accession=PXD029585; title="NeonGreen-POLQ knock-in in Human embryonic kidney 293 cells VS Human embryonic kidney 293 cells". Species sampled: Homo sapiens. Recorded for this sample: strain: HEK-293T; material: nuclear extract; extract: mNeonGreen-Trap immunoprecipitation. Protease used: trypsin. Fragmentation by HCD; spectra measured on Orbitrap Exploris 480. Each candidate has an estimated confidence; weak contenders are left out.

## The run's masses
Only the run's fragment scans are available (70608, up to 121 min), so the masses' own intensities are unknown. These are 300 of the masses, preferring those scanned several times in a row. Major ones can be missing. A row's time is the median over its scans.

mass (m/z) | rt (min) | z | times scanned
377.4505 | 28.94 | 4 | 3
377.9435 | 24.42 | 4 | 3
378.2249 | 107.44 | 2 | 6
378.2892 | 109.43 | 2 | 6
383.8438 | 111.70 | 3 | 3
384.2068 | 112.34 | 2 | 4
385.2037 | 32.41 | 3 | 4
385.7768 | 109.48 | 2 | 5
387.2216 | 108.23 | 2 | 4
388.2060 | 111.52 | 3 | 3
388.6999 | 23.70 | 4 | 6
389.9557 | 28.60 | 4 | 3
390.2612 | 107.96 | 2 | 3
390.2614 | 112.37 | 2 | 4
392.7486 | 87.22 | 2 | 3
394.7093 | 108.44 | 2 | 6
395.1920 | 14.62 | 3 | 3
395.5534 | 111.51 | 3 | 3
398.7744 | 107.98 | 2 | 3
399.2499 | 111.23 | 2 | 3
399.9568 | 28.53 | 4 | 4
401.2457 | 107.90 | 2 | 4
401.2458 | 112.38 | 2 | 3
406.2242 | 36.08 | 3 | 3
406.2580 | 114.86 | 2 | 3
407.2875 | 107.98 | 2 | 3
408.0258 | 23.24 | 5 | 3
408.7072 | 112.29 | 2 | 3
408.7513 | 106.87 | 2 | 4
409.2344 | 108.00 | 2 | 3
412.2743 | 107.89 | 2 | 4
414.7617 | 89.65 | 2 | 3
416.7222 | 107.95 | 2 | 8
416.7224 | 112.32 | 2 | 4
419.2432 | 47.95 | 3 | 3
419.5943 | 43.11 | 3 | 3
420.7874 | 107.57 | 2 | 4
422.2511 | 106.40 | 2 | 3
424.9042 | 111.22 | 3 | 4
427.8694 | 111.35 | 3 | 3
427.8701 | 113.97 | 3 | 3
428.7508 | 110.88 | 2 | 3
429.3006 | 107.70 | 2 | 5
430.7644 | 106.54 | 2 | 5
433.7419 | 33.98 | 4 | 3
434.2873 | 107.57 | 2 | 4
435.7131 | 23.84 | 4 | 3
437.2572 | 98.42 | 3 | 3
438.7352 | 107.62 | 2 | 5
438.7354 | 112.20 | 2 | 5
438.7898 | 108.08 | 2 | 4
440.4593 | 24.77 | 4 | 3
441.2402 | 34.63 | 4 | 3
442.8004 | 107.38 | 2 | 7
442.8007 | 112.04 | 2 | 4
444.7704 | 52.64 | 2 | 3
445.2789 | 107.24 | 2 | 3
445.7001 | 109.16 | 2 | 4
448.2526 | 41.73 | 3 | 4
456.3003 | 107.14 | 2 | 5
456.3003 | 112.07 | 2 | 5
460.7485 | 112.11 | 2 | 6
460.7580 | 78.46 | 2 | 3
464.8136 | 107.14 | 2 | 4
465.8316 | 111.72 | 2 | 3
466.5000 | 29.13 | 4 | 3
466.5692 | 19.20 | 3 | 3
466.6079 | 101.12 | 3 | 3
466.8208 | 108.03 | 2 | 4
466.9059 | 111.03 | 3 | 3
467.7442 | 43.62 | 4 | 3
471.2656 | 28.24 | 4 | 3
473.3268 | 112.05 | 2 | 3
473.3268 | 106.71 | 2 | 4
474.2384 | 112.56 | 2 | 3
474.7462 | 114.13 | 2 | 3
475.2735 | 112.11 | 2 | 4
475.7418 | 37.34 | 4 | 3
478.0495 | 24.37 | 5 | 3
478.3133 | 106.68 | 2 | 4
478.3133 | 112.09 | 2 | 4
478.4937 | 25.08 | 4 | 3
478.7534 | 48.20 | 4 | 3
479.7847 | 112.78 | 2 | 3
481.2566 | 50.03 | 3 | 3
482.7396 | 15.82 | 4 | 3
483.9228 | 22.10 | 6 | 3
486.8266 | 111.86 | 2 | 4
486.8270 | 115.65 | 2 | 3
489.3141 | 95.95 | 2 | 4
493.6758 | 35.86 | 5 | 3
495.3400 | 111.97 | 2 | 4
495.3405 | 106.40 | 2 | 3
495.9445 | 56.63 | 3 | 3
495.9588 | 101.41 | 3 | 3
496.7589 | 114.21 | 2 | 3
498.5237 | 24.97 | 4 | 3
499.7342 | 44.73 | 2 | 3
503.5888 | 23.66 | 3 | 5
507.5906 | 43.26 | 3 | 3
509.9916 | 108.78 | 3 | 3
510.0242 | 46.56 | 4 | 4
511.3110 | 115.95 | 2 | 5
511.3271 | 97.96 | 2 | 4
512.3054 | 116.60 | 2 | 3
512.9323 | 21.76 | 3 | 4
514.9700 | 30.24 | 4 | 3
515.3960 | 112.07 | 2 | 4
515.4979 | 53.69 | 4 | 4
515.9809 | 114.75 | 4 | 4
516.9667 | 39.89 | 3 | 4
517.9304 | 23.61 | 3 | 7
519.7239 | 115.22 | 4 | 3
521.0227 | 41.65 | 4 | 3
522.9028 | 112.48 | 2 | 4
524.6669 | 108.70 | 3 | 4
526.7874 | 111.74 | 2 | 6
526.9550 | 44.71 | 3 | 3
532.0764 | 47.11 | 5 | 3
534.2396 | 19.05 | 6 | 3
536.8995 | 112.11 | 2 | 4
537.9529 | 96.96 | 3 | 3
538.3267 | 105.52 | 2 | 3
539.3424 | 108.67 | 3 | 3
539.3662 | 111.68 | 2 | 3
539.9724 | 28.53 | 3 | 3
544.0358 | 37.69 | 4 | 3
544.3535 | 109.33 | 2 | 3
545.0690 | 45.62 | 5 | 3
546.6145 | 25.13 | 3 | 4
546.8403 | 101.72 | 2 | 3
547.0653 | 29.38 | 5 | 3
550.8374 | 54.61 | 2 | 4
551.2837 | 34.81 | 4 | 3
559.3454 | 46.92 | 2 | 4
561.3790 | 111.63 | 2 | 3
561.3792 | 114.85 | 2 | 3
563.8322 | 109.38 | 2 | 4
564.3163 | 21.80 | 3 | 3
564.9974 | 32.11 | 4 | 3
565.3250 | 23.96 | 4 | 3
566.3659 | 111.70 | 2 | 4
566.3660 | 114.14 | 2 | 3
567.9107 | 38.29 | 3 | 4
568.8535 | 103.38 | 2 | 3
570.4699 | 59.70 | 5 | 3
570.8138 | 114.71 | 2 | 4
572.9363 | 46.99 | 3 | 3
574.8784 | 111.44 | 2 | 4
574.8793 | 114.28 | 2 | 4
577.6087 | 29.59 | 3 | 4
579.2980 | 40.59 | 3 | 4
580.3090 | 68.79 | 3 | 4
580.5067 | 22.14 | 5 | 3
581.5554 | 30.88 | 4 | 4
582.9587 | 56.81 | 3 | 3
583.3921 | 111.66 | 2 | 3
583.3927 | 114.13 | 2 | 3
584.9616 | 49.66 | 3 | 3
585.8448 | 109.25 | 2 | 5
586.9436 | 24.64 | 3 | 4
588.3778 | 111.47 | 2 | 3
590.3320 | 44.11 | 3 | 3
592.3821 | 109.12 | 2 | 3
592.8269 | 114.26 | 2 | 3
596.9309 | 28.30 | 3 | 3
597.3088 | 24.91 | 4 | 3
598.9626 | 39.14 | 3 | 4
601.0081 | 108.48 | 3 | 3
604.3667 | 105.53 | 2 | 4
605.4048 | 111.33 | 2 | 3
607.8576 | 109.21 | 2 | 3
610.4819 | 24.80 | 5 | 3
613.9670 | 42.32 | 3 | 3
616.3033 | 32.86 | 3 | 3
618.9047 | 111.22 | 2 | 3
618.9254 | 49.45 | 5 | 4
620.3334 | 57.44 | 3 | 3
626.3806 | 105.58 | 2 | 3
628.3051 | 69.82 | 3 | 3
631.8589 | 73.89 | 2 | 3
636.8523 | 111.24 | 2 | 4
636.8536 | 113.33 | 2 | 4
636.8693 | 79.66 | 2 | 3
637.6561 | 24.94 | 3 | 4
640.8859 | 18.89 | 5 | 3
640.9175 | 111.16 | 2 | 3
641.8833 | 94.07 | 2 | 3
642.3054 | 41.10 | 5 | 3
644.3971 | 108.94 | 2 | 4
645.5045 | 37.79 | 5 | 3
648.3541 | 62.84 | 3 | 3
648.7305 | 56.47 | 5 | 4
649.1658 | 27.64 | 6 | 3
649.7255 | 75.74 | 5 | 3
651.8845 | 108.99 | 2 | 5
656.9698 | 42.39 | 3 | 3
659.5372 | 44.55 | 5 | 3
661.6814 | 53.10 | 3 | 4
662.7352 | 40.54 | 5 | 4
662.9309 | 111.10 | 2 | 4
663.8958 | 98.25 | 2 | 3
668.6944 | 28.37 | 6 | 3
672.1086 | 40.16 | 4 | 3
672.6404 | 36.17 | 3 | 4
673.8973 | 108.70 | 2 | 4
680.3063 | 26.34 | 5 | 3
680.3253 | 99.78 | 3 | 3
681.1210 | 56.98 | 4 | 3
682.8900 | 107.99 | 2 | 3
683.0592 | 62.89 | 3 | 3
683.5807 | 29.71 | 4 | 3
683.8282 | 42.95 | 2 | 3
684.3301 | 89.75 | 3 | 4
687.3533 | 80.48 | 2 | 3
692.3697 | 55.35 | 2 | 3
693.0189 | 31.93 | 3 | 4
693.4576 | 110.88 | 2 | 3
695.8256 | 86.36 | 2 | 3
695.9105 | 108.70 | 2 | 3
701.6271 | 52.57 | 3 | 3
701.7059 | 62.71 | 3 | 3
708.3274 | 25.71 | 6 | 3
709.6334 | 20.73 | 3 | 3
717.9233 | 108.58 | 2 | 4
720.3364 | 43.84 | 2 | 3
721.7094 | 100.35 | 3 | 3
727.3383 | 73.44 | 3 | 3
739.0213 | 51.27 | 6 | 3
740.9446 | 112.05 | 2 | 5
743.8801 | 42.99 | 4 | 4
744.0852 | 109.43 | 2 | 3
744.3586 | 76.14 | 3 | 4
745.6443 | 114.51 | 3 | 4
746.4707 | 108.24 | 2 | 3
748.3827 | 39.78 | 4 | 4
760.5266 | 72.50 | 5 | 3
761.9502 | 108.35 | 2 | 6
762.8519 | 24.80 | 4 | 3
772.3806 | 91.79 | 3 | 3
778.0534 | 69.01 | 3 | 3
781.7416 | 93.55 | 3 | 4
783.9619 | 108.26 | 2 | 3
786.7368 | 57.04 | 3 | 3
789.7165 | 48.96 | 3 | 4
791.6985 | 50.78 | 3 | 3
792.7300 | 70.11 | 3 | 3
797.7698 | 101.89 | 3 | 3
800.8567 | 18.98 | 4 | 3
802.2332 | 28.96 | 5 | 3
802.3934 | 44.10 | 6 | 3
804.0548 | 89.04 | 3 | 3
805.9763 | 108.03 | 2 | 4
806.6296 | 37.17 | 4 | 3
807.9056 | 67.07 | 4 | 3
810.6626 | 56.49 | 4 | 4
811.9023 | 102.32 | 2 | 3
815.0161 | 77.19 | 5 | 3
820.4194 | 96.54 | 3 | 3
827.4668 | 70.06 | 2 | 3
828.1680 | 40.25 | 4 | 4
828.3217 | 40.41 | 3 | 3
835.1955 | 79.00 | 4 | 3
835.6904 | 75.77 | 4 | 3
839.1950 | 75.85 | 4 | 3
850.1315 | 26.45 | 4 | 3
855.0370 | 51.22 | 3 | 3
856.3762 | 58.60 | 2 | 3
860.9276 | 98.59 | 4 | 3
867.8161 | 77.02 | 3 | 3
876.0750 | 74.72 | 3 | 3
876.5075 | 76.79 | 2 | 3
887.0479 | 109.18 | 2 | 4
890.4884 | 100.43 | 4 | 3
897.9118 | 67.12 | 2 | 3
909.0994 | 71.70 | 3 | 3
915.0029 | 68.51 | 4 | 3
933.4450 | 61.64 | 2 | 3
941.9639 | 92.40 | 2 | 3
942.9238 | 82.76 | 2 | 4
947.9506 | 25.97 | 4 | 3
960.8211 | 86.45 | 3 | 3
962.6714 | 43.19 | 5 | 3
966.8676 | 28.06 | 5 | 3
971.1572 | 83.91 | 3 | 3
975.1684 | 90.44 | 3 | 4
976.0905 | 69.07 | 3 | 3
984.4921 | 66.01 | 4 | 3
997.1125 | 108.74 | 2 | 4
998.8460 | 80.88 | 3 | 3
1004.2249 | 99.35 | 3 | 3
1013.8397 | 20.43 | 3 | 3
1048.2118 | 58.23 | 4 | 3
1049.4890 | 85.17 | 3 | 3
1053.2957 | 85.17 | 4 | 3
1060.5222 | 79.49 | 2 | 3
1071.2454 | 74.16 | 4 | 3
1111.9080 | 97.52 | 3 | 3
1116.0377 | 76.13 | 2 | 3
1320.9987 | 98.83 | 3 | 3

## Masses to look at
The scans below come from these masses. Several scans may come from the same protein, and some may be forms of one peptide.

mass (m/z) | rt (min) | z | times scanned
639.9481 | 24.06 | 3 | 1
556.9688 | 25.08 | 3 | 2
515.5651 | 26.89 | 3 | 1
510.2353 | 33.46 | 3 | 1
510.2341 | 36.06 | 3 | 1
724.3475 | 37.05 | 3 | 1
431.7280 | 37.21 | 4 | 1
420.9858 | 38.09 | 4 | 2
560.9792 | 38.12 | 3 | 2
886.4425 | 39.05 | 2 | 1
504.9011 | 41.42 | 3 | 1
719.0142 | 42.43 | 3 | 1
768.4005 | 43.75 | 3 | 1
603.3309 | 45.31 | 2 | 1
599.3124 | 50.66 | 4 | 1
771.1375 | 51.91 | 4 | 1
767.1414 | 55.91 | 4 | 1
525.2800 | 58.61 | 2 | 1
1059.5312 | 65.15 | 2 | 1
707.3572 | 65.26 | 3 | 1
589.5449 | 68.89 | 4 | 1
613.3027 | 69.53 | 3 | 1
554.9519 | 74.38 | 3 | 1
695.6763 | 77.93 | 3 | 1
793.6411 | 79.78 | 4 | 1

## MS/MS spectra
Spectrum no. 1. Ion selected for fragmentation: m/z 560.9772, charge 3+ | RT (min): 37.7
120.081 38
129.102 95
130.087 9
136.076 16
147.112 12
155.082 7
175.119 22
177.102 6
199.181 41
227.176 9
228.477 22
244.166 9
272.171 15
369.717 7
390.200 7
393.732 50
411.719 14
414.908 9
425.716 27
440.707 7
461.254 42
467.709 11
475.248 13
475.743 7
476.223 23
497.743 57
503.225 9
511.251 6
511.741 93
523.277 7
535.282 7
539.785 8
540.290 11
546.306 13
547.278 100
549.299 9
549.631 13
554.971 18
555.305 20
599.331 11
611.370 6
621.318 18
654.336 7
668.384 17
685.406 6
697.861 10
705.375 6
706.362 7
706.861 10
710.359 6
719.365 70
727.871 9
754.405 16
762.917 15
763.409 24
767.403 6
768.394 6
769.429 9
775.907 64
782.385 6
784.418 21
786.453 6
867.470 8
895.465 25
What each peak is: 175.119: y1 +R | 272.171: y2 +P | 685.406: y6 | 786.453: y7 +T | 393.732: y7++ | 539.785: y9++ +YE | 621.318: y10++ +Y | 727.871: y12++ +GR | 784.418: y13++ +L | 227.176: b2 +IL | 895.465: b7 | 705.375: b12++ | 611.370: y5-NH3 | 668.384: y6-NH3 | 769.429: y7-NH3 | 719.365: y12-NH3++ | 775.907: y13-NH3++ | 199.181: a2 | 867.470: a7 | 554.971: precursor-H2O+++ | 555.305: precursor-NH3+++ | 136.076: Y immonium | 540.290: y9++ M+1
Assignment: ILGRYYETGSIRPR (prob. 99%)
Source protein: Paired box protein Pax-6 (PAX6, P26367)

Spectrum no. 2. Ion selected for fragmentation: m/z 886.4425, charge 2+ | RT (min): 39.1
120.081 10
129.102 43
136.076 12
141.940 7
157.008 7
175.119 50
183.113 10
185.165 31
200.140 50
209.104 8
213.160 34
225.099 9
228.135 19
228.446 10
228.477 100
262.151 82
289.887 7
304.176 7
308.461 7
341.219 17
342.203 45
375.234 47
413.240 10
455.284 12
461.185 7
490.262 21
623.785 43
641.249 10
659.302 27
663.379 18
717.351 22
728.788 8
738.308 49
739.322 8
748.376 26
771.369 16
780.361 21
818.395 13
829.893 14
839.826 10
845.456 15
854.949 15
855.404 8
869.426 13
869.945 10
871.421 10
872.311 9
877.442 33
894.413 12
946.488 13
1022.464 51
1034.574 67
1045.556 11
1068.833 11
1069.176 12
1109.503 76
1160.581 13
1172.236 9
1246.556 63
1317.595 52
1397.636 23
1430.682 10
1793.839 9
What each peak is: 175.119: y1 +R | 262.151: y2 +S | 375.234: y3 +I | 490.262: y4 +D | 641.249: y5 +C(+47.98) | 738.308: y6 +P | 894.413: y7 +R | 1022.464: y9 +GA | 1109.503: y10 +S | 1246.556: y11 +H | 623.785: y11++ | 1317.595: y12 +A | 659.302: y12++ | 1430.682: y13 +L | 780.361: y14++ +E | 829.893: y15++ +V | 213.160: b2 +IV | 342.203: b3 +E | 455.284: b4 +L | 663.379: b6 +AH | 1034.574: b10 | 1397.636: b13 +PC(+47.98)D | 771.369: y14-H2O++ | 185.165: a2 | 877.442: precursor-H2O++ | 209.104: int(AH) | 225.099: int(HS) | 413.240: int(VELA)
Assignment: IVELAHSGARPC(+47.98)DISR (prob. 90%)
Source protein: Paired box protein Pax-6 (PAX6, P26367)

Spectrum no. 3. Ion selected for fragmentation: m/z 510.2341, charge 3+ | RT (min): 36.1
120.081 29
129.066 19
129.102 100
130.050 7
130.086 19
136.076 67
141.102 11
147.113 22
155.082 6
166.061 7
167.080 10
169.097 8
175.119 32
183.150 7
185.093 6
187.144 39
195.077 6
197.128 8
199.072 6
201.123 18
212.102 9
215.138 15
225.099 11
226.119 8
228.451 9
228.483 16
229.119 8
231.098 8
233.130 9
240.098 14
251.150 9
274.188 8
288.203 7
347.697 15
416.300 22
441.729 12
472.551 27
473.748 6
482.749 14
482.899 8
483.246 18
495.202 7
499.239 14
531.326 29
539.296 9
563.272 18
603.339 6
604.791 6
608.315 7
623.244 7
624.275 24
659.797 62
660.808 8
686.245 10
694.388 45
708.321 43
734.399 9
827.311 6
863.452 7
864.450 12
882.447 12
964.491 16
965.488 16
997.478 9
What each peak is: 175.119: y1 +R | 288.203: y2 +L | 416.300: y3 +K | 531.326: y4 +D | 694.388: y5 +Y | 347.697: y5++ | 882.447: y7 +GM | 441.729: y7++ | 997.478: y8 +D | 499.239: y8++ | 563.272: y10++ +GA | 240.098: b2-NH3 | 136.076: Y immonium
Assignment: QQM(+15.99)GADGMYDKLR (prob. 99%)
Source protein: Paired box protein Pax-6 (PAX6, P26367)

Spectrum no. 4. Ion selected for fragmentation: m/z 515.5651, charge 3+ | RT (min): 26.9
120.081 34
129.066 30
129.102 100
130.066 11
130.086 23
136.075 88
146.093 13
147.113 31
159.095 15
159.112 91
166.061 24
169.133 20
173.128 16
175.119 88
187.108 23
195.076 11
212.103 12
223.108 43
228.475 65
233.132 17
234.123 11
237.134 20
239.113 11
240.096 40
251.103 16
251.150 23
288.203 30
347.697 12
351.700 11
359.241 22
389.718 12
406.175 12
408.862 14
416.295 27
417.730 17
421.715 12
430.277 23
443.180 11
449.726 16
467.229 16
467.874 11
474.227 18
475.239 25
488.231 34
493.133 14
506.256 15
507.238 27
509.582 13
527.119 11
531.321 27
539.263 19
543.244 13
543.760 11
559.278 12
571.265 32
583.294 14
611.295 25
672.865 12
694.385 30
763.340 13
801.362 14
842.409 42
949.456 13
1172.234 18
Relative to scan 3, the neutral mass is about 15.99 Da heavier. Recurring here: that scan's y1, y2, y3, y4, y5 and y5++. Shifted by that mass, divided by the ion's charge: that scan's y7++ to 449.726, y8++ to 507.238, y10++ to 571.265.
What each peak is: 175.119: y1 +R | 288.203: y2 +L | 416.295: y3 +K | 531.321: y4 +D | 694.385: y5 +Y | 347.697: y5++ | 449.726: y7++ +GM(+15.99) | 507.238: y8++ +D | 571.265: y10++ +GA | 475.239: y8-CH4SO++ | 239.113: b2-H2O | 240.096: b2-NH3 | 136.075: Y immonium
Assignment: QQM(+15.99)GADGM(+15.99)YDKLR (prob. 99%)
Source protein: Paired box protein Pax-6 (PAX6, P26367)

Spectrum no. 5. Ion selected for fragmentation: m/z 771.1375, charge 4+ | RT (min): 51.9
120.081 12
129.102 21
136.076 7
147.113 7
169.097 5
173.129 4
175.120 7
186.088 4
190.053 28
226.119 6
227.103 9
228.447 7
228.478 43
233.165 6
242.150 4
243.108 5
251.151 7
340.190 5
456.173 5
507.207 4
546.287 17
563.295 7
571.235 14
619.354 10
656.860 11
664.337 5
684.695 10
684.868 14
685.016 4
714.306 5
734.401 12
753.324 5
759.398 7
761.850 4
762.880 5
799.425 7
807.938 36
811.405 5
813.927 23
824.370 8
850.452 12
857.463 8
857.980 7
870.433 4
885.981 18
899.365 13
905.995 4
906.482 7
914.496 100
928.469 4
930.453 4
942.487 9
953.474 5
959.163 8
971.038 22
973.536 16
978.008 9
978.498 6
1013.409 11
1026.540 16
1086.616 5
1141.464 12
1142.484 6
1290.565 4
What each peak is: 147.113: y1 +K | 619.354: y5 | 684.868: y12++ | 734.401: y13++ +V | 807.938: y14++ +F | 857.463: y15++ +V | 885.981: y16++ +G | 914.496: y17++ +G | 971.038: y18++ +L | 190.053: b1 +(+42.01)-M(+15.99) | 899.365: b8 | 1013.409: b9 +N | 507.207: b9++ | 1141.464: b10 +Q | 571.235: b10++ | 129.102: y1-H2O | 799.425: y14-NH3++ | 1026.540: y19-NH3++ | 242.150: int(QL) | 243.108: int(QN) | 120.081: F immonium
Assignment: (+42.01)-M(+15.99)QNSHSGVNQLGGVFVNGRPLPDSTRQK (prob. 90%)
Source protein: Paired box protein Pax-6 (PAX6, P26367)

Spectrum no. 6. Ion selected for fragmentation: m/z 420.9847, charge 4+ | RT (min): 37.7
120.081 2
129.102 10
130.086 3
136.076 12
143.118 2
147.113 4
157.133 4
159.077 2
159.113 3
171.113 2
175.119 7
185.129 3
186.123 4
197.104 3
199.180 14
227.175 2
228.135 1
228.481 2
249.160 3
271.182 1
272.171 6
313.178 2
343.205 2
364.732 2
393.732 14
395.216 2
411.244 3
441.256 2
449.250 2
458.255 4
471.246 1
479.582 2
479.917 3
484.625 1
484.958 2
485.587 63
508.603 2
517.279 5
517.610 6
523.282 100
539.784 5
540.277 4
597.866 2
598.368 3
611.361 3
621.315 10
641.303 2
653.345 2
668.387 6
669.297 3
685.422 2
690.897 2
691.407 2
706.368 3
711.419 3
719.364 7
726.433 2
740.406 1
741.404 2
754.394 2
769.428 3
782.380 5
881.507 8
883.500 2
The same neutral mass as scan 1, in a different charge state and at about the same time. Shared peaks include that scan's b2, y1, y2, y7++, y9++ and y10++.
What each peak is: 175.119: y1 +R | 272.171: y2 +P | 271.182: y4++ +IR | 343.205: y6++ +GS | 393.732: y7++ +T | 458.255: y8++ +E | 539.784: y9++ +Y | 621.315: y10++ +Y | 485.587: y12+++ +GR | 523.282: y13+++ +L | 227.175: b2 +IL | 411.244: y3-NH3 | 611.361: y5-NH3 | 668.387: y6-NH3 | 769.428: y7-NH3 | 449.250: y8-H2O++ | 719.364: y12-NH3++ | 199.180: a2 | 143.118: int(LG-CO) | 159.077: int(TG) | 171.113: int(LG) | 136.076: Y immonium
Assignment: ILGRYYETGSIRPR (prob. 99%)
Source protein: Paired box protein Pax-6 (PAX6, P26367)

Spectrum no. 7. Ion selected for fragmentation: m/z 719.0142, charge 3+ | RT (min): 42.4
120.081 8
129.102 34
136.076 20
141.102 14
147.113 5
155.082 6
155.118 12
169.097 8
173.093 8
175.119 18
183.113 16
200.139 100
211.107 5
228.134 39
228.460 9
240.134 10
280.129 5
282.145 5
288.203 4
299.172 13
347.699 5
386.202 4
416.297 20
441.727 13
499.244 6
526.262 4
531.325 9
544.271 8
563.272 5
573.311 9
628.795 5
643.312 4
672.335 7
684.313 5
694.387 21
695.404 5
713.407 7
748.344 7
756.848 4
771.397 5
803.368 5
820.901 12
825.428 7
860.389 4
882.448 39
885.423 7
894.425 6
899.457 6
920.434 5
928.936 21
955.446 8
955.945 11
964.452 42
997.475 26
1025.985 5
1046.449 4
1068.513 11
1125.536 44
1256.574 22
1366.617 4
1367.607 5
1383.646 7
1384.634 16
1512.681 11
Against scan 4, the neutral mass is about 610.35 Da heavier. The peaks in common include that scan's y1, y2, y3, y4, y5 and y5++.
What each peak is: 175.119: y1 +R | 288.203: y2 +L | 416.297: y3 +K | 531.325: y4 +D | 694.387: y5 +Y | 347.699: y5++ | 825.428: y6 +M | 882.448: y7 +G | 441.727: y7++ | 997.475: y8 +D | 499.244: y8++ | 1068.513: y9 +A | 1125.536: y10 +G | 563.272: y10++ | 1256.574: y11 +M | 628.795: y11++ | 1384.634: y12 +Q | 1512.681: y13 +Q | 756.848: y13++ | 820.901: y14++ +K | 885.423: y15++ +E | 928.936: y16++ +S | 964.452: y17++ +A | 228.134: b2 +NL | 299.172: b3 +A | 386.202: b4 +S | 771.397: b7 +EKQ | 899.457: b8 +Q | 1366.617: y12-H2O | 1367.607: y12-NH3 | 684.313: y12-NH3++ | 748.344: y13-NH3++ | 955.446: y17-H2O++ | 955.945: y17-NH3++ | 211.107: b2-NH3 | 282.145: b3-NH3 | 200.139: a2 | 136.076: Y immonium
Assignment: NLASEKQQMGADGMYDKLR (prob. 99%)
Source protein: Paired box protein Pax-6 (PAX6, P26367)

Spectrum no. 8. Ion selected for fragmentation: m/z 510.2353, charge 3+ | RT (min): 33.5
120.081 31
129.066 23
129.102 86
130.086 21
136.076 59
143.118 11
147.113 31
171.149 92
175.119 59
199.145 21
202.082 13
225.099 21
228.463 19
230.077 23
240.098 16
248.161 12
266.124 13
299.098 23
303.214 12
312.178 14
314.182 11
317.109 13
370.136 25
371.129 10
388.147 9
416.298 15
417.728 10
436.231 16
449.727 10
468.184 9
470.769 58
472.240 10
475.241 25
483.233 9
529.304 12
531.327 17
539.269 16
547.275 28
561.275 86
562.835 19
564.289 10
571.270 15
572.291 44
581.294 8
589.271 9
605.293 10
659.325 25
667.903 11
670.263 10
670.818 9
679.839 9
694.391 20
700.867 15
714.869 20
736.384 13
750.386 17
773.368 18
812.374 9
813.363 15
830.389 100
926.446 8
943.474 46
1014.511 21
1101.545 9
The same precursor as scan 3, but 3 min earlier. A modification may sit on another residue here, which would move the fragments between the two sites. The peaks in common include that scan's y1, y3, y4 and y5.
What each peak is: 175.119: y1 +R | 416.298: y3 +KL | 531.327: y4 +D | 694.391: y5 +Y | 449.727: y7++ +GM(+15.99) | 571.270: y10++ +GAD | 417.728: y7-CH4SO++ | 539.269: y10-CH4SO++ | 240.098: b2-NH3 | 670.263: b7-H2O | 136.076: Y immonium
Assignment: QQMGADGM(+15.99)YDKLR (prob. 90%)
Source protein: Paired box protein Pax-6 (PAX6, P26367)
Likely interfering peptide: VVDNSALGNSPYHR, charge 3, m/z 510.26; its peaks: 199.145: b2 | 312.178: y2 | 475.241: y3 | 572.291: y4 | 659.325: y5 | 773.368: y6 | 830.389: y7 | 943.474: y8 | 1014.511: y9 | 1101.545: y10

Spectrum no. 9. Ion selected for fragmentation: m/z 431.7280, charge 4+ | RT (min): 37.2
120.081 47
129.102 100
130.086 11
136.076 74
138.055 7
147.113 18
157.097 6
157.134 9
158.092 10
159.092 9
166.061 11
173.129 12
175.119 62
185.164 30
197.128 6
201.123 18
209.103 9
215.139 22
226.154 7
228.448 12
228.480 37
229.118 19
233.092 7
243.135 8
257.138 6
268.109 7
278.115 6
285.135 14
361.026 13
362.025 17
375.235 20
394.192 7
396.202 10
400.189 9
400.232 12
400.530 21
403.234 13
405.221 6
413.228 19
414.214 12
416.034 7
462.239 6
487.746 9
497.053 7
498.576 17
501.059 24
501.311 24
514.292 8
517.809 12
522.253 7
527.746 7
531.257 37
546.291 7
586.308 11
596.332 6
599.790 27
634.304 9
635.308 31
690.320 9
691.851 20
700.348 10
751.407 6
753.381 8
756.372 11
Compared with scan 2, the neutral mass is about 47.99 Da lighter. The peaks in common include scan 2's y1 and y3. Shifted by that mass, divided by the ion's charge: scan 2's y6 to 690.320, y11++ to 599.790, y12++ to 635.308, y14++ to 756.372.
What each peak is: 175.119: y1 +R | 375.235: y3 +IS | 690.320: y6 +PCD | 487.746: y9++ +GAR | 531.257: y10++ +S | 599.790: y11++ +H | 635.308: y12++ +A | 691.851: y13++ +L | 756.372: y14++ +E | 158.092: y1-NH3 | 522.253: y10-H2O++ | 185.164: a2
Assignment: IVELAHSGARPCDISR (prob. 99%)
Source protein: Paired box protein Pax-6 (PAX6, P26367)

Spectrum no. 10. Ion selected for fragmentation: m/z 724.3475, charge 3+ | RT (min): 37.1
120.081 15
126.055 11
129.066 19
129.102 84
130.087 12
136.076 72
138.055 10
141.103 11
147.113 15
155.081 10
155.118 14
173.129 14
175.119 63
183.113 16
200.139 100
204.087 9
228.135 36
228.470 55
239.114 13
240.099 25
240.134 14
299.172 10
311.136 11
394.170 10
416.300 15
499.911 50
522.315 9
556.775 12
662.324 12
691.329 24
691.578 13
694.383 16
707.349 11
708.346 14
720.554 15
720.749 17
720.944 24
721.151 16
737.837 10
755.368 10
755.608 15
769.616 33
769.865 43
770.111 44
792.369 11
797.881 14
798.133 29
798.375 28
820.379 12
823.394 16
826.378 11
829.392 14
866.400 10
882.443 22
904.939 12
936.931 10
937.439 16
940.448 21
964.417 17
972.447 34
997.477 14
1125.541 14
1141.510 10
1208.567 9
Relative to scan 7, the neutral mass is about 16.00 Da heavier. Shared peaks include scan 7's b2, b3, y1, y3, y5, y7, y8 and y10. Moved by the same mass, divided by the ion's charge: that scan's y16++ to 936.931, y17++ to 972.447.
What each peak is: 175.119: y1 +R | 416.300: y3 +KL | 694.383: y5 +YD | 882.443: y7 +GM | 997.477: y8 +D | 1125.541: y10 +GA | 936.931: y16++ | 972.447: y17++ +A | 228.135: b2 +NL | 299.172: b3 +A | 1208.567: y11-CH4SO | 820.379: y14-NH3++ | 904.939: y16-CH4SO++ | 940.448: y17-CH4SO++ | 200.139: a2 | 136.076: Y immonium | 937.439: y16++ M+1
Assignment: NLASEKQQM(+15.99)GADGMYDKLR (prob. 90%)
Source protein: Paired box protein Pax-6 (PAX6, P26367)

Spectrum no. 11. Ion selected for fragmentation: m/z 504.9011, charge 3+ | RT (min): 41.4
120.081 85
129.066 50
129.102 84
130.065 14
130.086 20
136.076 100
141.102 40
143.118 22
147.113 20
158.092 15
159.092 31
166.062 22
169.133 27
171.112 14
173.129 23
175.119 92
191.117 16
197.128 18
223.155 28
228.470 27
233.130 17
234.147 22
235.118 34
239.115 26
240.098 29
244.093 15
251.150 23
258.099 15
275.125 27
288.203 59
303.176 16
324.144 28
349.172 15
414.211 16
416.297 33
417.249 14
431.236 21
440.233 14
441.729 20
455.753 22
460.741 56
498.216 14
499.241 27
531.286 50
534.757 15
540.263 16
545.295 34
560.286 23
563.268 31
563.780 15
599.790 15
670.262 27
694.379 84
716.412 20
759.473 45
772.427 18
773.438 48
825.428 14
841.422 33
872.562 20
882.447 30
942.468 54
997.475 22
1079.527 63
Against scan 3, the neutral mass is about 16.00 Da lighter. Recurring here: scan 3's y2, y3, y5, y7, y7++, y8, y8++ and y10++.
What each peak is: 175.119: y1 +R | 288.203: y2 +L | 416.297: y3 +K | 694.379: y5 +YD | 825.428: y6 +M | 882.447: y7 +G | 441.729: y7++ | 997.475: y8 +D | 499.241: y8++ | 534.757: y9++ +A | 563.268: y10++ +G | 158.092: y1-NH3 | 239.115: b2-H2O | 240.098: b2-NH3 | 498.216: b5-H2O | 670.262: b7-H2O | 244.093: int(GAD) | 136.076: Y immonium
Assignment: QQMGADGMYDKLR (prob. 99%)
Source protein: Paired box protein Pax-6 (PAX6, P26367)

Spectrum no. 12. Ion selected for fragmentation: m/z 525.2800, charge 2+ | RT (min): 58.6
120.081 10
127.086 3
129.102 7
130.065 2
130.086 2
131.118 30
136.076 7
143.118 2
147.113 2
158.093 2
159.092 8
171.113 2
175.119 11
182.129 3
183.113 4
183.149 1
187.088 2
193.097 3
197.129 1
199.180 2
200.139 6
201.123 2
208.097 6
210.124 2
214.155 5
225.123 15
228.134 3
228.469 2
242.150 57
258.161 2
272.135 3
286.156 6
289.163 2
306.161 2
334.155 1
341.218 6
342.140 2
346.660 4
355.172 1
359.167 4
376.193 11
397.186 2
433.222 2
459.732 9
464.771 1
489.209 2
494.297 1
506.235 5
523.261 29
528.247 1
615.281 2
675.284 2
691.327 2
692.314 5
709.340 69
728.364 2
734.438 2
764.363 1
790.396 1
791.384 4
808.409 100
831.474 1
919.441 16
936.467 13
What each peak is: 175.119: y1 +R | 289.163: y2 +N | 376.193: y3 +S | 523.261: y4 +F | 709.340: y5 +W | 355.172: y5++ | 808.409: y6 +V | 936.467: y7 +Q | 242.150: b2 +IQ | 341.218: b3 +V | 158.093: y1-NH3 | 272.135: y2-NH3 | 359.167: y3-NH3 | 506.235: y4-NH3 | 691.327: y5-H2O | 692.314: y5-NH3 | 346.660: y5-NH3++ | 790.396: y6-H2O | 791.384: y6-NH3 | 919.441: y7-NH3 | 459.732: y7-H2O++ | 225.123: b2-NH3 | 214.155: a2 | 200.139: int(QV-CO) | 228.134: int(QV) | 258.161: int(VW-CO) | 286.156: int(VW) | 306.161: int(WF-CO) | 334.155: int(WF) | 433.222: int(VWF) | 120.081: F immonium | 159.092: W immonium
Assignment: IQVWFSNR (prob. 99%)
Source protein: Paired box protein Pax-6 (PAX6, P26367)

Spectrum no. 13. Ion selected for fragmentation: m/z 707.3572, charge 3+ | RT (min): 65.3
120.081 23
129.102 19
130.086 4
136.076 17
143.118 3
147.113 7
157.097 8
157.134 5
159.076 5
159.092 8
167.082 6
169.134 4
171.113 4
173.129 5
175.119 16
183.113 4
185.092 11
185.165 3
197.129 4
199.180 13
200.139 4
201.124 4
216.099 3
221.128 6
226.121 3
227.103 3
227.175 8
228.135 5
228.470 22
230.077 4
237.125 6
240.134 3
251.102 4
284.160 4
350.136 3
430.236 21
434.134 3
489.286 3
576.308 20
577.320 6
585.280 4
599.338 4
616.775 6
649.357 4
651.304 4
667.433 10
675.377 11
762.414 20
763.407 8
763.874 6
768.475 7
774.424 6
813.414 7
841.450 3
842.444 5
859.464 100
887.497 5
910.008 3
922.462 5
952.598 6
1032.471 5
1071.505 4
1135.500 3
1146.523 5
What each peak is: 175.119: y1 +R | 489.286: y4 +SIN | 576.308: y5 +S | 675.377: y6 +V | 762.414: y7 +S | 859.464: y8 +P | 430.236: y8++ | 227.175: b2 +LL | 599.338: b6 | 1032.471: b10 | 1146.523: b11 +N | 841.450: y8-H2O | 842.444: y8-NH3 | 199.180: a2 | 129.102: int(GV-CO) | 157.097: int(GV) | 167.082: int(PS-H2O) | 173.129: int(LS-CO) | 183.113: int(LS-H2O) | 185.092: int(PS) | 200.139: int(NI-CO) | 201.124: int(LS) | 216.099: int(TN) | 228.135: int(NI) | 230.077: int(ND) | 284.160: int(PSV) | 434.134: int(CTND)
Assignment: LLSEGVCTNDNIPSVSSINR selected as M+2 (prob. 99%)
Source protein: Paired box protein Pax-6 (PAX6, P26367)

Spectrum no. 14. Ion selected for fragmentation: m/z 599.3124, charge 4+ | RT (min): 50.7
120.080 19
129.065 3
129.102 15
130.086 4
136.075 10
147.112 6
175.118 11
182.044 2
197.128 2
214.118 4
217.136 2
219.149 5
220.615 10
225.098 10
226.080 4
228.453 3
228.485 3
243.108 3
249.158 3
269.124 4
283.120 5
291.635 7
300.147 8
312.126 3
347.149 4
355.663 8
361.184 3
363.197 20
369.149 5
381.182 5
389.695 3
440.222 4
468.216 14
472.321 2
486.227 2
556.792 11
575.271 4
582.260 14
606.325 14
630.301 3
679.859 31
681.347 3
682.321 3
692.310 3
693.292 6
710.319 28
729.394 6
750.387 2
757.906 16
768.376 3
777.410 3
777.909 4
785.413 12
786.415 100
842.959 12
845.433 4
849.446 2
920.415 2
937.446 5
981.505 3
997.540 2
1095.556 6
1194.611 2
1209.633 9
What each peak is: 175.118: y1 +R | 363.197: y3 +ST | 575.271: y5 +PD | 785.413: y7 +PL | 556.792: y10++ +NGR | 606.325: y11++ +V | 679.859: y12++ +F | 729.394: y13++ +V | 757.906: y14++ +G | 786.415: y15++ +G | 842.959: y16++ +L | 225.098: b2 +SH | 312.126: b3 +S | 369.149: b4 +G | 468.216: b5 +V | 582.260: b6 +N | 291.635: b6++ | 710.319: b7 +Q | 355.663: b7++ | 937.446: b10 +LGG | 981.505: y9-NH3 | 1095.556: y10-NH3 | 1194.611: y11-NH3 | 777.410: y15-H2O++ | 777.909: y15-NH3++ | 283.120: b6-NH3++ | 692.310: b7-H2O | 693.292: b7-NH3 | 347.149: b7-NH3++ | 920.415: b10-NH3 | 440.222: a5 | 682.321: a7 | 214.118: int(VN) | 243.108: int(NQ) | 361.184: int(FVN) | 120.080: F immonium
Assignment: SHSGVNQLGGVFVNGRPLPDSTR (prob. 99%)
Source protein: Paired box protein Pax-6 (PAX6, P26367)

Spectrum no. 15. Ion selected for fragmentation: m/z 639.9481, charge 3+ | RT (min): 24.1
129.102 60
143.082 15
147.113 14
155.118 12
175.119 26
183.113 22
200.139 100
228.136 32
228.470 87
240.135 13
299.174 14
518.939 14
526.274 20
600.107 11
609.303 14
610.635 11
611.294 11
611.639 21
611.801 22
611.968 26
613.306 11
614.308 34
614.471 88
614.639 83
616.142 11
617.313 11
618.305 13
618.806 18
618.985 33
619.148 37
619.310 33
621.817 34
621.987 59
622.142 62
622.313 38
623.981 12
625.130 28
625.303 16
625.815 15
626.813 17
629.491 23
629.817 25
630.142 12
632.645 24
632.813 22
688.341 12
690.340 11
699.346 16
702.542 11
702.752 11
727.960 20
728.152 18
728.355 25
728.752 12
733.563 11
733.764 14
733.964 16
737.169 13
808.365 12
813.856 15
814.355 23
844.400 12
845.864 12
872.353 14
Relative to scan 10, this peptide measures about 253.20 Da lighter. Recurring here: scan 10's b2 and b3. Moved by the same mass, divided by the ion's charge: scan 10's y10 to 872.353 (y8 here), y17++ to 845.864 (y15++ here).
What each peak is: 147.113: y1 +K | 872.353: y8 | 845.864: y15++ | 228.136: b2 +NL | 299.174: b3 +A | 129.102: y1-H2O | 200.139: a2
Assignment: NLASEKQQM(+15.99)GADGM(+15.99)YDK (prob. 90%)
Source protein: Paired box protein Pax-6 (PAX6, P26367)

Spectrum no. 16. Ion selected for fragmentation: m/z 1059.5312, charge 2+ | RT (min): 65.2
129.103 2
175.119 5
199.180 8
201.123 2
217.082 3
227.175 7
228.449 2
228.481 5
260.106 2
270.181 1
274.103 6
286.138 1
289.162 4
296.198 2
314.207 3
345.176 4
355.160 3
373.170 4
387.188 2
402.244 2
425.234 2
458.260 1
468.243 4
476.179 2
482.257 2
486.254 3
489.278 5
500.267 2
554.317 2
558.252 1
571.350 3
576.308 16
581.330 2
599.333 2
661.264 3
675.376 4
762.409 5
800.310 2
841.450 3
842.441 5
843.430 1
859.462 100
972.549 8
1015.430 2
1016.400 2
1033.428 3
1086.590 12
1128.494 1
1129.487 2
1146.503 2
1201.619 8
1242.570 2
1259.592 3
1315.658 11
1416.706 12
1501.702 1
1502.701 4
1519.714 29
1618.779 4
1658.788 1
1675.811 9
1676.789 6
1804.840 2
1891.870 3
What each peak is: 175.119: y1 +R | 289.162: y2 +N | 402.244: y3 +I | 489.278: y4 +S | 576.308: y5 +S | 675.376: y6 +V | 762.409: y7 +S | 859.462: y8 +P | 972.549: y9 +I | 1086.590: y10 +N | 1201.619: y11 +D | 1315.658: y12 +N | 1416.706: y13 +T | 1519.714: y14 +C | 1618.779: y15 +V | 1675.811: y16 +G | 1804.840: y17 +E | 1891.870: y18 +S | 227.175: b2 +LL | 314.207: b3 +S | 500.267: b5 +EG | 599.333: b6 +V | 1146.503: b11 | 1259.592: b12 +I | 841.450: y8-H2O | 842.441: y8-NH3 | 1501.702: y14-H2O | 1502.701: y14-NH3 | 1658.788: y16-NH3 | 296.198: b3-H2O | 425.234: b4-H2O | 482.257: b5-H2O | 581.330: b6-H2O | 1015.430: b10-NH3 | 1128.494: b11-H2O | 1129.487: b11-NH3 | 1242.570: b12-NH3 | 199.180: a2 | 201.123: int(LS) | 217.082: int(SE) | 260.106: int(GVC) | 274.103: int(SEG) | 286.138: int(EGV) | 373.170: int(SEGV) | 387.188: int(LSEG)
Assignment: LLSEGVCTNDNIPSVSSINR (prob. 99%)
Source protein: Paired box protein Pax-6 (PAX6, P26367)

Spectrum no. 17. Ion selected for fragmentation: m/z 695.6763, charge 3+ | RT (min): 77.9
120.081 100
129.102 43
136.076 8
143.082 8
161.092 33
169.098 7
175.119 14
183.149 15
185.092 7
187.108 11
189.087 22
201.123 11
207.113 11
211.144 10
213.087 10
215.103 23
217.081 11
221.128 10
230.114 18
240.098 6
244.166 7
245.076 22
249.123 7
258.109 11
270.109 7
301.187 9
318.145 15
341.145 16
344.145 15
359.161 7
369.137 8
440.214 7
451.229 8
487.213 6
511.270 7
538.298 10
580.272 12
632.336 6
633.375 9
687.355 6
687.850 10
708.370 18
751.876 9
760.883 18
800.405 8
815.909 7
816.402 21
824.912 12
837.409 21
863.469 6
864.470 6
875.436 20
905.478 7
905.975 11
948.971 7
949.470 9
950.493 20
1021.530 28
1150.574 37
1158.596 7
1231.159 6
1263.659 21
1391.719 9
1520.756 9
What each peak is: 175.119: y1 +R | 451.229: y3 +FE | 580.272: y4 +E | 708.370: y5 +K | 837.409: y6 +E | 950.493: y7 +L | 1021.530: y8 +A | 511.270: y8++ | 1150.574: y9 +E | 1263.659: y10 +I | 632.336: y10++ | 1391.719: y11 +Q | 1520.756: y12 +E | 760.883: y12++ | 824.912: y13++ +Q | 875.436: y14++ +T | 948.971: y15++ +F | 189.087: b2 +TS | 687.355: y11-H2O++ | 687.850: y11-NH3++ | 751.876: y12-H2O++ | 815.909: y13-H2O++ | 816.402: y13-NH3++ | 318.145: b3-H2O | 161.092: a2 | 221.128: int(FT-CO) | 230.114: int(TQ) | 240.098: int(QE-H2O) | 249.123: int(FT) | 258.109: int(QE) | 487.213: int(TQEQ) | 120.081: F immonium | 949.470: y15++ M+1
Assignment: TSFTQEQIEALEKEFER (prob. 99%)
Source protein: Paired box protein Pax-6 (PAX6, P26367)

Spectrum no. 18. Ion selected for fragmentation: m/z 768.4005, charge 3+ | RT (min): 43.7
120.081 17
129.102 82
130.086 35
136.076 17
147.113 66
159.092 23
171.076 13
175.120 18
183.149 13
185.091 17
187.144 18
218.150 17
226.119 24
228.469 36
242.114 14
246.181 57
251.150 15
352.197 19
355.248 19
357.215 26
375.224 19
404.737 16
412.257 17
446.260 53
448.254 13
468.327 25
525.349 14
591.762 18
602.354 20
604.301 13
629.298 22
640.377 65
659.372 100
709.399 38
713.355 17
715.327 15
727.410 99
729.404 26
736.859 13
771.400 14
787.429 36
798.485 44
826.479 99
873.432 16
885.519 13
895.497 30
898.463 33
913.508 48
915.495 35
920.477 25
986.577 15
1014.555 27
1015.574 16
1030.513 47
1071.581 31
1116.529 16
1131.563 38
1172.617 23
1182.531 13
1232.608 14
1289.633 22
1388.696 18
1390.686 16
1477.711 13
What each peak is: 147.113: y1 +K | 246.181: y2 +V | 375.224: y3 +E | 446.260: y4 +A | 602.354: y6 +GV | 659.372: y7 +G | 787.429: y8 +Q | 915.495: y9 +Q | 1030.513: y10 +D | 1131.563: y11 +T | 1232.608: y12 +T | 1289.633: y13 +G | 1390.686: y14 +T | 1477.711: y15 +S | 355.248: b3 +RVV | 468.327: b4 +L | 525.349: b5 +G | 640.377: b6 +D | 727.410: b7 +S | 826.479: b8 +V | 913.508: b9 +S | 1014.555: b10 +T | 1071.581: b11 +G | 1172.617: b12 +T | 1388.696: b14 +TD | 129.102: y1-H2O | 130.086: y1-NH3 | 357.215: y3-H2O | 898.463: y9-NH3 | 120.081: b2-NH3++ | 709.399: b7-H2O | 404.737: b8-H2O++ | 895.497: b9-H2O | 448.254: b9-H2O++ | 798.485: a8 | 885.519: a9
Assignment: RVVLGDSVSTGTTDQQGGVAEVK (prob. 99%)
Source protein: Guided entry of tail-anchored proteins factor CAMLG (CAMLG, P49069)

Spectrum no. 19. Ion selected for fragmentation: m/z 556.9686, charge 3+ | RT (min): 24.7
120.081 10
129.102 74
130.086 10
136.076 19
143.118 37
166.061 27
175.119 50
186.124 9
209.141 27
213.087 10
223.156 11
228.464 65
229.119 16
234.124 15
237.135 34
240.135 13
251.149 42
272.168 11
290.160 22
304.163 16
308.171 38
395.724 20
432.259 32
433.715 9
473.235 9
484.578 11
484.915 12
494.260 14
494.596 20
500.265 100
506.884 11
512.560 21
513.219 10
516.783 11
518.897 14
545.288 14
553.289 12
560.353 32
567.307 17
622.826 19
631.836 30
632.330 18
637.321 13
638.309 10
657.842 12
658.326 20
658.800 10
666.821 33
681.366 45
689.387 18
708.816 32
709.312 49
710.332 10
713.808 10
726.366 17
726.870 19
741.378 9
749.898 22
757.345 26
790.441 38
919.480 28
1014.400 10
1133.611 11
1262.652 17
What each peak is: 175.119: y1 +R | 304.163: y2 +E | 432.259: y3 +K | 560.353: y4 +K | 689.387: y5 +E | 790.441: y6 +T | 395.724: y6++ | 919.480: y7 +E | 516.783: y8++ +L | 1133.611: y9 +T | 567.307: y9++ | 1262.652: y10 +E | 631.836: y10++ | 681.366: y11++ +V | 749.898: y12++ +H | 500.265: y12+++ | 308.171: b3 +GIH | 637.321: b6 +VET | 272.168: y4-NH3++ | 622.826: y10-H2O++ | 741.378: y12-NH3++ | 290.160: b3-H2O | 143.118: a2
Assignment: GIHVETLETEKKER (prob. 99%)
Source protein: Poly(A)-specific ribonuclease PARN (PARN, O95453)

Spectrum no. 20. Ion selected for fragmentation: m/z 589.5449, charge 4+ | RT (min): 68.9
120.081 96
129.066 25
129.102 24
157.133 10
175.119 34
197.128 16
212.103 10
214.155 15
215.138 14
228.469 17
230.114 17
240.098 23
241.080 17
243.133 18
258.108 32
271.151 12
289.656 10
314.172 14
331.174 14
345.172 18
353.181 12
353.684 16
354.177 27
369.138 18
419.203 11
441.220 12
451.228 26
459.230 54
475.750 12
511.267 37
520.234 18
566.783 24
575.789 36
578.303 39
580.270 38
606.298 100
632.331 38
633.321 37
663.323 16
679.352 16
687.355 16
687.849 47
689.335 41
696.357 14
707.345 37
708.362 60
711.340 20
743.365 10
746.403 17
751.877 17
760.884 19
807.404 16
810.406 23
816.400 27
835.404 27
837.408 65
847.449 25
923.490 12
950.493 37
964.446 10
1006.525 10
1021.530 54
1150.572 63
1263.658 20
Compared with scan 17, the neutral mass is about 270.14 Da heavier. Recurring here: scan 17's y6, y7, y8, y8++, y9, y10, y10++ and y12++. Shifted by that mass: that scan's b2 to 459.230 (b4 here).
What each peak is: 175.119: y1 +R | 451.228: y3 +FE | 580.270: y4 +E | 708.362: y5 +K | 837.408: y6 +E | 950.493: y7 +L | 475.750: y7++ | 1021.530: y8 +A | 511.267: y8++ | 1150.572: y9 +E | 575.789: y9++ | 1263.658: y10 +I | 632.331: y10++ | 696.357: y11++ +Q | 760.884: y12++ +E | 271.151: b2 +NR | 459.230: b4 +TS | 606.298: b5 +F | 707.345: b6 +T | 354.177: b6++ | 835.404: b7 +Q | 964.446: b8 +E | 566.783: y9-H2O++ | 687.355: y11-H2O++ | 687.849: y11-NH3++ | 751.877: y12-H2O++ | 816.400: y13-NH3++ | 441.220: b4-H2O | 689.335: b6-H2O | 345.172: b6-H2O++ | 578.303: a5 | 679.352: a6 | 807.404: a7 | 212.103: int(TQ-H2O) | 215.138: int(IE-CO) | 230.114: int(TQ) | 240.098: int(QE-H2O) | 243.133: int(IE) | 258.108: int(QE) | 314.172: int(IEA) | 120.081: F immonium
Assignment: NRTSFTQEQIEALEKEFER (prob. 99%)
Source protein: Paired box protein Pax-6 (PAX6, P26367)

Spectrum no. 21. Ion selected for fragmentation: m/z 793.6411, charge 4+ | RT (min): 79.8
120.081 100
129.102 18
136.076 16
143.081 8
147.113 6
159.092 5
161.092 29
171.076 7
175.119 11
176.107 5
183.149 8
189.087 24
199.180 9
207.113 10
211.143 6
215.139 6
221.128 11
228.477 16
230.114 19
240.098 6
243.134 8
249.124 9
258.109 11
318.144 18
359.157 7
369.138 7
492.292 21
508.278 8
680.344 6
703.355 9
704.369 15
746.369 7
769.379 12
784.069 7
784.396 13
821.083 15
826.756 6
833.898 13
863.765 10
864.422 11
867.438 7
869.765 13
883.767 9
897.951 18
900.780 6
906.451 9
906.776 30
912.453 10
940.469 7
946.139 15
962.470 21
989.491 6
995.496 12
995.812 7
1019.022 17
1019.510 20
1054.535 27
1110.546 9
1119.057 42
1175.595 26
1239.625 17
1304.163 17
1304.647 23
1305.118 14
Against scan 17, the neutral mass is about 1086.53 Da heavier. Recurring here: that scan's b2 and y1. Shifted by that mass, divided by the ion's charge: scan 17's y8++ to 1054.535 (y17++ here), y10++ to 1175.595 (y19++ here), y12++ to 1304.163 (y21++ here).
What each peak is: 175.119: y1 +R | 492.292: y4 +VFA | 704.369: y6 +PD | 867.438: y7 +Y | 769.379: y12++ | 833.898: y13++ +E | 897.951: y14++ +K | 962.470: y15++ +E | 1019.022: y16++ +L | 1054.535: y17++ +A | 703.355: y17+++ | 1119.057: y18++ +E | 746.369: y18+++ | 1175.595: y19++ +I | 784.069: y19+++ | 1239.625: y20++ +Q | 826.756: y20+++ | 1304.163: y21++ +E | 869.765: y21+++ | 912.453: y22+++ +Q | 946.139: y23+++ +T | 189.087: b2 +TS | 1110.546: y18-NH3++ | 171.076: b2-H2O | 318.144: b3-H2O | 161.092: a2 | 215.139: int(IE-CO) | 221.128: int(FT-CO) | 230.114: int(TQ) | 240.098: int(QE-H2O) | 243.134: int(IE) | 249.124: int(FT) | 258.109: int(QE) | 359.157: int(TQE) | 120.081: F immonium | 136.076: Y immonium
Assignment: TSFTQEQIEALEKEFERTHYPDVFAR (prob. 99%)
Source protein: Paired box protein Pax-6 (PAX6, P26367)

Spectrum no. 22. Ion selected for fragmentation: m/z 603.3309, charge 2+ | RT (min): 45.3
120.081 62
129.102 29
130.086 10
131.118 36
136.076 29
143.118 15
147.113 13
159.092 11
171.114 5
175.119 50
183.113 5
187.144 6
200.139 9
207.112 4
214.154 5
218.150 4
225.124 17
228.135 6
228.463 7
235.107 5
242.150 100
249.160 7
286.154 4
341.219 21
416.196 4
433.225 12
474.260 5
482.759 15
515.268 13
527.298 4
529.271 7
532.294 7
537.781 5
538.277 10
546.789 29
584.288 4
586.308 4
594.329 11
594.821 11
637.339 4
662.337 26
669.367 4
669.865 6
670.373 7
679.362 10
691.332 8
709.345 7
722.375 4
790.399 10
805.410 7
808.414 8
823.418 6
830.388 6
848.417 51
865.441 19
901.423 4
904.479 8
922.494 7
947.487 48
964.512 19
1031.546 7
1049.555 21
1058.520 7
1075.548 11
Relative to scan 12, this peptide measures about 156.10 Da heavier. The peaks in common include scan 12's b2, b3 and y1. Moved by the same mass, divided by the ion's charge: that scan's y3 to 532.294 (y4 here), y4 to 679.362 (y5 here), y5 to 865.441 (y6 here), y5++ to 433.225 (y6++ here), y6 to 964.512 (y7 here).
What each peak is: 175.119: y1 +R | 532.294: y4 +SNR | 679.362: y5 +F | 865.441: y6 +W | 433.225: y6++ | 964.512: y7 +V | 482.759: y7++ | 546.789: y8++ +Q | 242.150: b2 +IQ | 341.219: b3 +V | 527.298: b4 +W | 1031.546: b8 | 515.268: y4-NH3 | 662.337: y5-NH3 | 848.417: y6-NH3 | 947.487: y7-NH3 | 1075.548: y8-NH3 | 537.781: y8-H2O++ | 538.277: y8-NH3++ | 225.124: b2-NH3 | 214.154: a2 | 594.329: precursor-H2O++ | 594.821: precursor-NH3++ | 200.139: int(QV-CO) | 207.112: int(FS-CO) | 228.135: int(QV) | 235.107: int(FS) | 286.154: int(VW) | 120.081: F immonium | 159.092: W immonium
Assignment: IQVWFSNRR (prob. 99%)
Source protein: Paired box protein Pax-6 (PAX6, P26367)

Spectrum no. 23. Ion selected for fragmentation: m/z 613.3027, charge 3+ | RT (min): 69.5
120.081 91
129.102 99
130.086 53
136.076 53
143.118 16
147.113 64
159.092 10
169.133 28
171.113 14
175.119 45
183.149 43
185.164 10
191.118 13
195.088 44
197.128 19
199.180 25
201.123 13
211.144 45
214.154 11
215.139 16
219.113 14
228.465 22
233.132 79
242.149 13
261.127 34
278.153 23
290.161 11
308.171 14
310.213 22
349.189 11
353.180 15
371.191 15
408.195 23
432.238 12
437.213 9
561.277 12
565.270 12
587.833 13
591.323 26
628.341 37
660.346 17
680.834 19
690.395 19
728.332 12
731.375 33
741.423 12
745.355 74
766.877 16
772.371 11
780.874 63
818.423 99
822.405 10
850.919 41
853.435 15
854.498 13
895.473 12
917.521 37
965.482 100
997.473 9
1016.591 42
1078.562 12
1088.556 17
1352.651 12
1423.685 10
What each peak is: 147.113: y1 +K | 278.153: y2 +M | 349.189: y3 +A | 997.473: y8 | 822.405: y13++ | 850.919: y14++ +G | 195.088: b2 +HG | 308.171: b3 +L | 437.213: b4 +E | 219.113: b4++ | 565.270: b5 +Q | 728.332: b6 +Y | 680.834: b11++ | 745.355: b12++ +E | 780.874: b13++ +A | 129.102: y1-H2O | 130.086: y1-NH3 | 261.127: y2-NH3 | 290.161: b3-H2O | 353.180: int(LEQ-H2O) | 371.191: int(LEQ) | 120.081: F immonium | 136.076: Y immonium
Assignment: HGLEQYLSRFEEAMK (prob. 99%)
Source protein: Guided entry of tail-anchored proteins factor CAMLG (CAMLG, P49069)

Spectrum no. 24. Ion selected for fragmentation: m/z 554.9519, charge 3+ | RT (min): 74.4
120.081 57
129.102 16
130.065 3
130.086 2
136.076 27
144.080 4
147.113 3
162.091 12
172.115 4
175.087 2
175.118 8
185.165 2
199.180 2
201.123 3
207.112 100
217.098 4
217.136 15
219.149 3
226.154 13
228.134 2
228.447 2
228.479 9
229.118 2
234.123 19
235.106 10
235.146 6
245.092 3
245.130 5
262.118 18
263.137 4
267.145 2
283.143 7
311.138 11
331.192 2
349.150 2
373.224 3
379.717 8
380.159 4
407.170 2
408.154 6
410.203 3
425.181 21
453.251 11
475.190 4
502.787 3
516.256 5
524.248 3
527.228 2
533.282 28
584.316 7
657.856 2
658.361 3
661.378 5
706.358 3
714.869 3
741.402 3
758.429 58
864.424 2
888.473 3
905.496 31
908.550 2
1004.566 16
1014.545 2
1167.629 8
What each peak is: 175.118: y1 +R | 533.282: y4 +PFN | 267.145: y4++ | 661.378: y5 +K | 331.192: y5++ | 758.429: y6 +P | 379.717: y6++ | 905.496: y7 +F | 453.251: y7++ | 1004.566: y8 +V | 502.787: y8++ | 1167.629: y9 +Y | 584.316: y9++ | 657.856: y10++ +F | 714.869: y11++ +N | 235.106: b2 +SF | 349.150: b3 +N | 516.256: y4-NH3 | 741.402: y6-NH3 | 888.473: y7-NH3 | 706.358: y11-NH3++ | 217.098: b2-H2O | 207.112: a2 | 226.154: int(PK) | 234.123: int(FN-CO) | 245.130: int(FP) | 262.118: int(FN) | 263.137: int(YV) | 283.143: int(FY-CO) | 311.138: int(FY) | 373.224: int(FPK) | 425.181: int(NFY) | 524.248: int(NFYV) | 120.081: F immonium | 136.076: Y immonium | 658.361: y10++ M+1
Assignment: SFNFYVFPKPFNR (prob. 99%)
Source protein: Poly(A)-specific ribonuclease PARN (PARN, O95453)

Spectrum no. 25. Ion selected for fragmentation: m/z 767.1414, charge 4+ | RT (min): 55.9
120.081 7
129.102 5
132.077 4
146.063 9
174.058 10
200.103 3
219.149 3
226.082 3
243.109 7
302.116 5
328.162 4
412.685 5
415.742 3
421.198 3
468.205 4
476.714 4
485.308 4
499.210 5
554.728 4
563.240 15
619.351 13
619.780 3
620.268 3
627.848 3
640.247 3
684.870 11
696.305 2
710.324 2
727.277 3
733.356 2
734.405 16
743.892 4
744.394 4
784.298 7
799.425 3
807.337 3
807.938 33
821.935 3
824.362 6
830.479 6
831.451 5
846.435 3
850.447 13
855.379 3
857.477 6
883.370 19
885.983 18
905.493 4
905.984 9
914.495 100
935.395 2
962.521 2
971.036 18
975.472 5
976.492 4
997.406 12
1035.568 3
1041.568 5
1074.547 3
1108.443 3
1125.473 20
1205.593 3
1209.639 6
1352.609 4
Against scan 5, the neutral mass is about 15.98 Da lighter. Shared peaks include that scan's y5, y12++, y13++, y14++, y15++, y16++, y17++ and y18++. Moved by the same mass, divided by the ion's charge: that scan's b8 to 883.370, b9 to 997.406, b9++ to 499.210, b10 to 1125.473, b10++ to 563.240.
What each peak is: 619.351: y5 | 1041.568: y9 | 627.848: y11++ +GR | 684.870: y12++ +N | 734.405: y13++ +V | 807.938: y14++ +F | 857.477: y15++ +V | 885.983: y16++ +G | 914.495: y17++ +G | 971.036: y18++ +L | 174.058: b1 +(+42.01)-M | 302.116: b2 +Q | 640.247: b5 +NSH | 727.277: b6 +S | 784.298: b7 +G | 883.370: b8 +V | 997.406: b9 +N | 499.210: b9++ | 1125.473: b10 +Q | 563.240: b10++ | 619.780: b11++ +L | 1352.609: b13 +GG | 129.102: y1-H2O | 799.425: y14-NH3++ | 905.493: y17-H2O++ | 905.984: y17-NH3++ | 962.521: y18-NH3++ | 1108.443: b10-NH3 | 554.728: b10-NH3++ | 146.063: a1 | 855.379: a8 | 243.109: int(QN) | 120.081: F immonium
Assignment: (+42.01)-MQNSHSGVNQLGGVFVNGRPLPDSTRQK (prob. 99%)
Source protein: Paired box protein Pax-6 (PAX6, P26367)

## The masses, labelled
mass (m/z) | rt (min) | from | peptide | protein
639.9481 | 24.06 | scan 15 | NLASEKQQM(+15.99)GADGM(+15.99)YDK | PAX6
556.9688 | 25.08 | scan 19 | GIHVETLETEKKER | PARN
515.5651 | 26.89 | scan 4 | QQM(+15.99)GADGM(+15.99)YDKLR | PAX6
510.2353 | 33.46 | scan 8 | QQMGADGM(+15.99)YDKLR | PAX6
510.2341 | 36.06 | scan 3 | QQM(+15.99)GADGMYDKLR | PAX6
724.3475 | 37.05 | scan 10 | NLASEKQQM(+15.99)GADGMYDKLR | PAX6
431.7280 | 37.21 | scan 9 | IVELAHSGARPCDISR | PAX6
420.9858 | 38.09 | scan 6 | ILGRYYETGSIRPR | PAX6
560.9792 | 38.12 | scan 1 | ILGRYYETGSIRPR | PAX6
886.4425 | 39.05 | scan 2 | IVELAHSGARPC(+47.98)DISR | PAX6
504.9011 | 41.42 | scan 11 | QQMGADGMYDKLR | PAX6
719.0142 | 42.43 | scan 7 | NLASEKQQMGADGMYDKLR | PAX6
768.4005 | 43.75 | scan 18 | RVVLGDSVSTGTTDQQGGVAEVK | CAMLG
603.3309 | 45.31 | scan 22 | IQVWFSNRR | PAX6
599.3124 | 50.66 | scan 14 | SHSGVNQLGGVFVNGRPLPDSTR | PAX6
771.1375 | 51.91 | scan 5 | (+42.01)-M(+15.99)QNSHSGVNQLGGVFVNGRPLPDSTRQK | PAX6
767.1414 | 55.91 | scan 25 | (+42.01)-MQNSHSGVNQLGGVFVNGRPLPDSTRQK | PAX6
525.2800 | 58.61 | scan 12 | IQVWFSNR | PAX6
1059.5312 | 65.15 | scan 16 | LLSEGVCTNDNIPSVSSINR | PAX6
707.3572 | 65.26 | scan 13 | LLSEGVCTNDNIPSVSSINR selected as M+2 | PAX6
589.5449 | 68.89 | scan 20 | NRTSFTQEQIEALEKEFER | PAX6
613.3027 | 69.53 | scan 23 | HGLEQYLSRFEEAMK | CAMLG
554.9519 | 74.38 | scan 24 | SFNFYVFPKPFNR | PARN
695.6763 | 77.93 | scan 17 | TSFTQEQIEALEKEFER | PAX6
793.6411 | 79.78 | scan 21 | TSFTQEQIEALEKEFERTHYPDVFAR | PAX6

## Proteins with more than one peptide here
- Scans 1, 2, 3, 4, 5, 6, 7, 8, 9, 10, 11, 12, 13, 14, 15, 16, 17, 20, 21, 22 and 25: 13 peptides of Paired box protein Pax-6 (PAX6, P26367). These scans cover residues 1-44, 56-69, 106-125, 129-147, 213-240 and 254-262 of its 422 residues.
- Scans 18 and 23: 2 peptides of Guided entry of tail-anchored proteins factor CAMLG (CAMLG, P49069). These scans cover residues 84-106 and 150-164 of its 296 residues.
- Scans 19 and 24: 2 peptides of Poly(A)-specific ribonuclease PARN (PARN, O95453). These scans cover residues 87-99 and 224-237 of its 639 residues.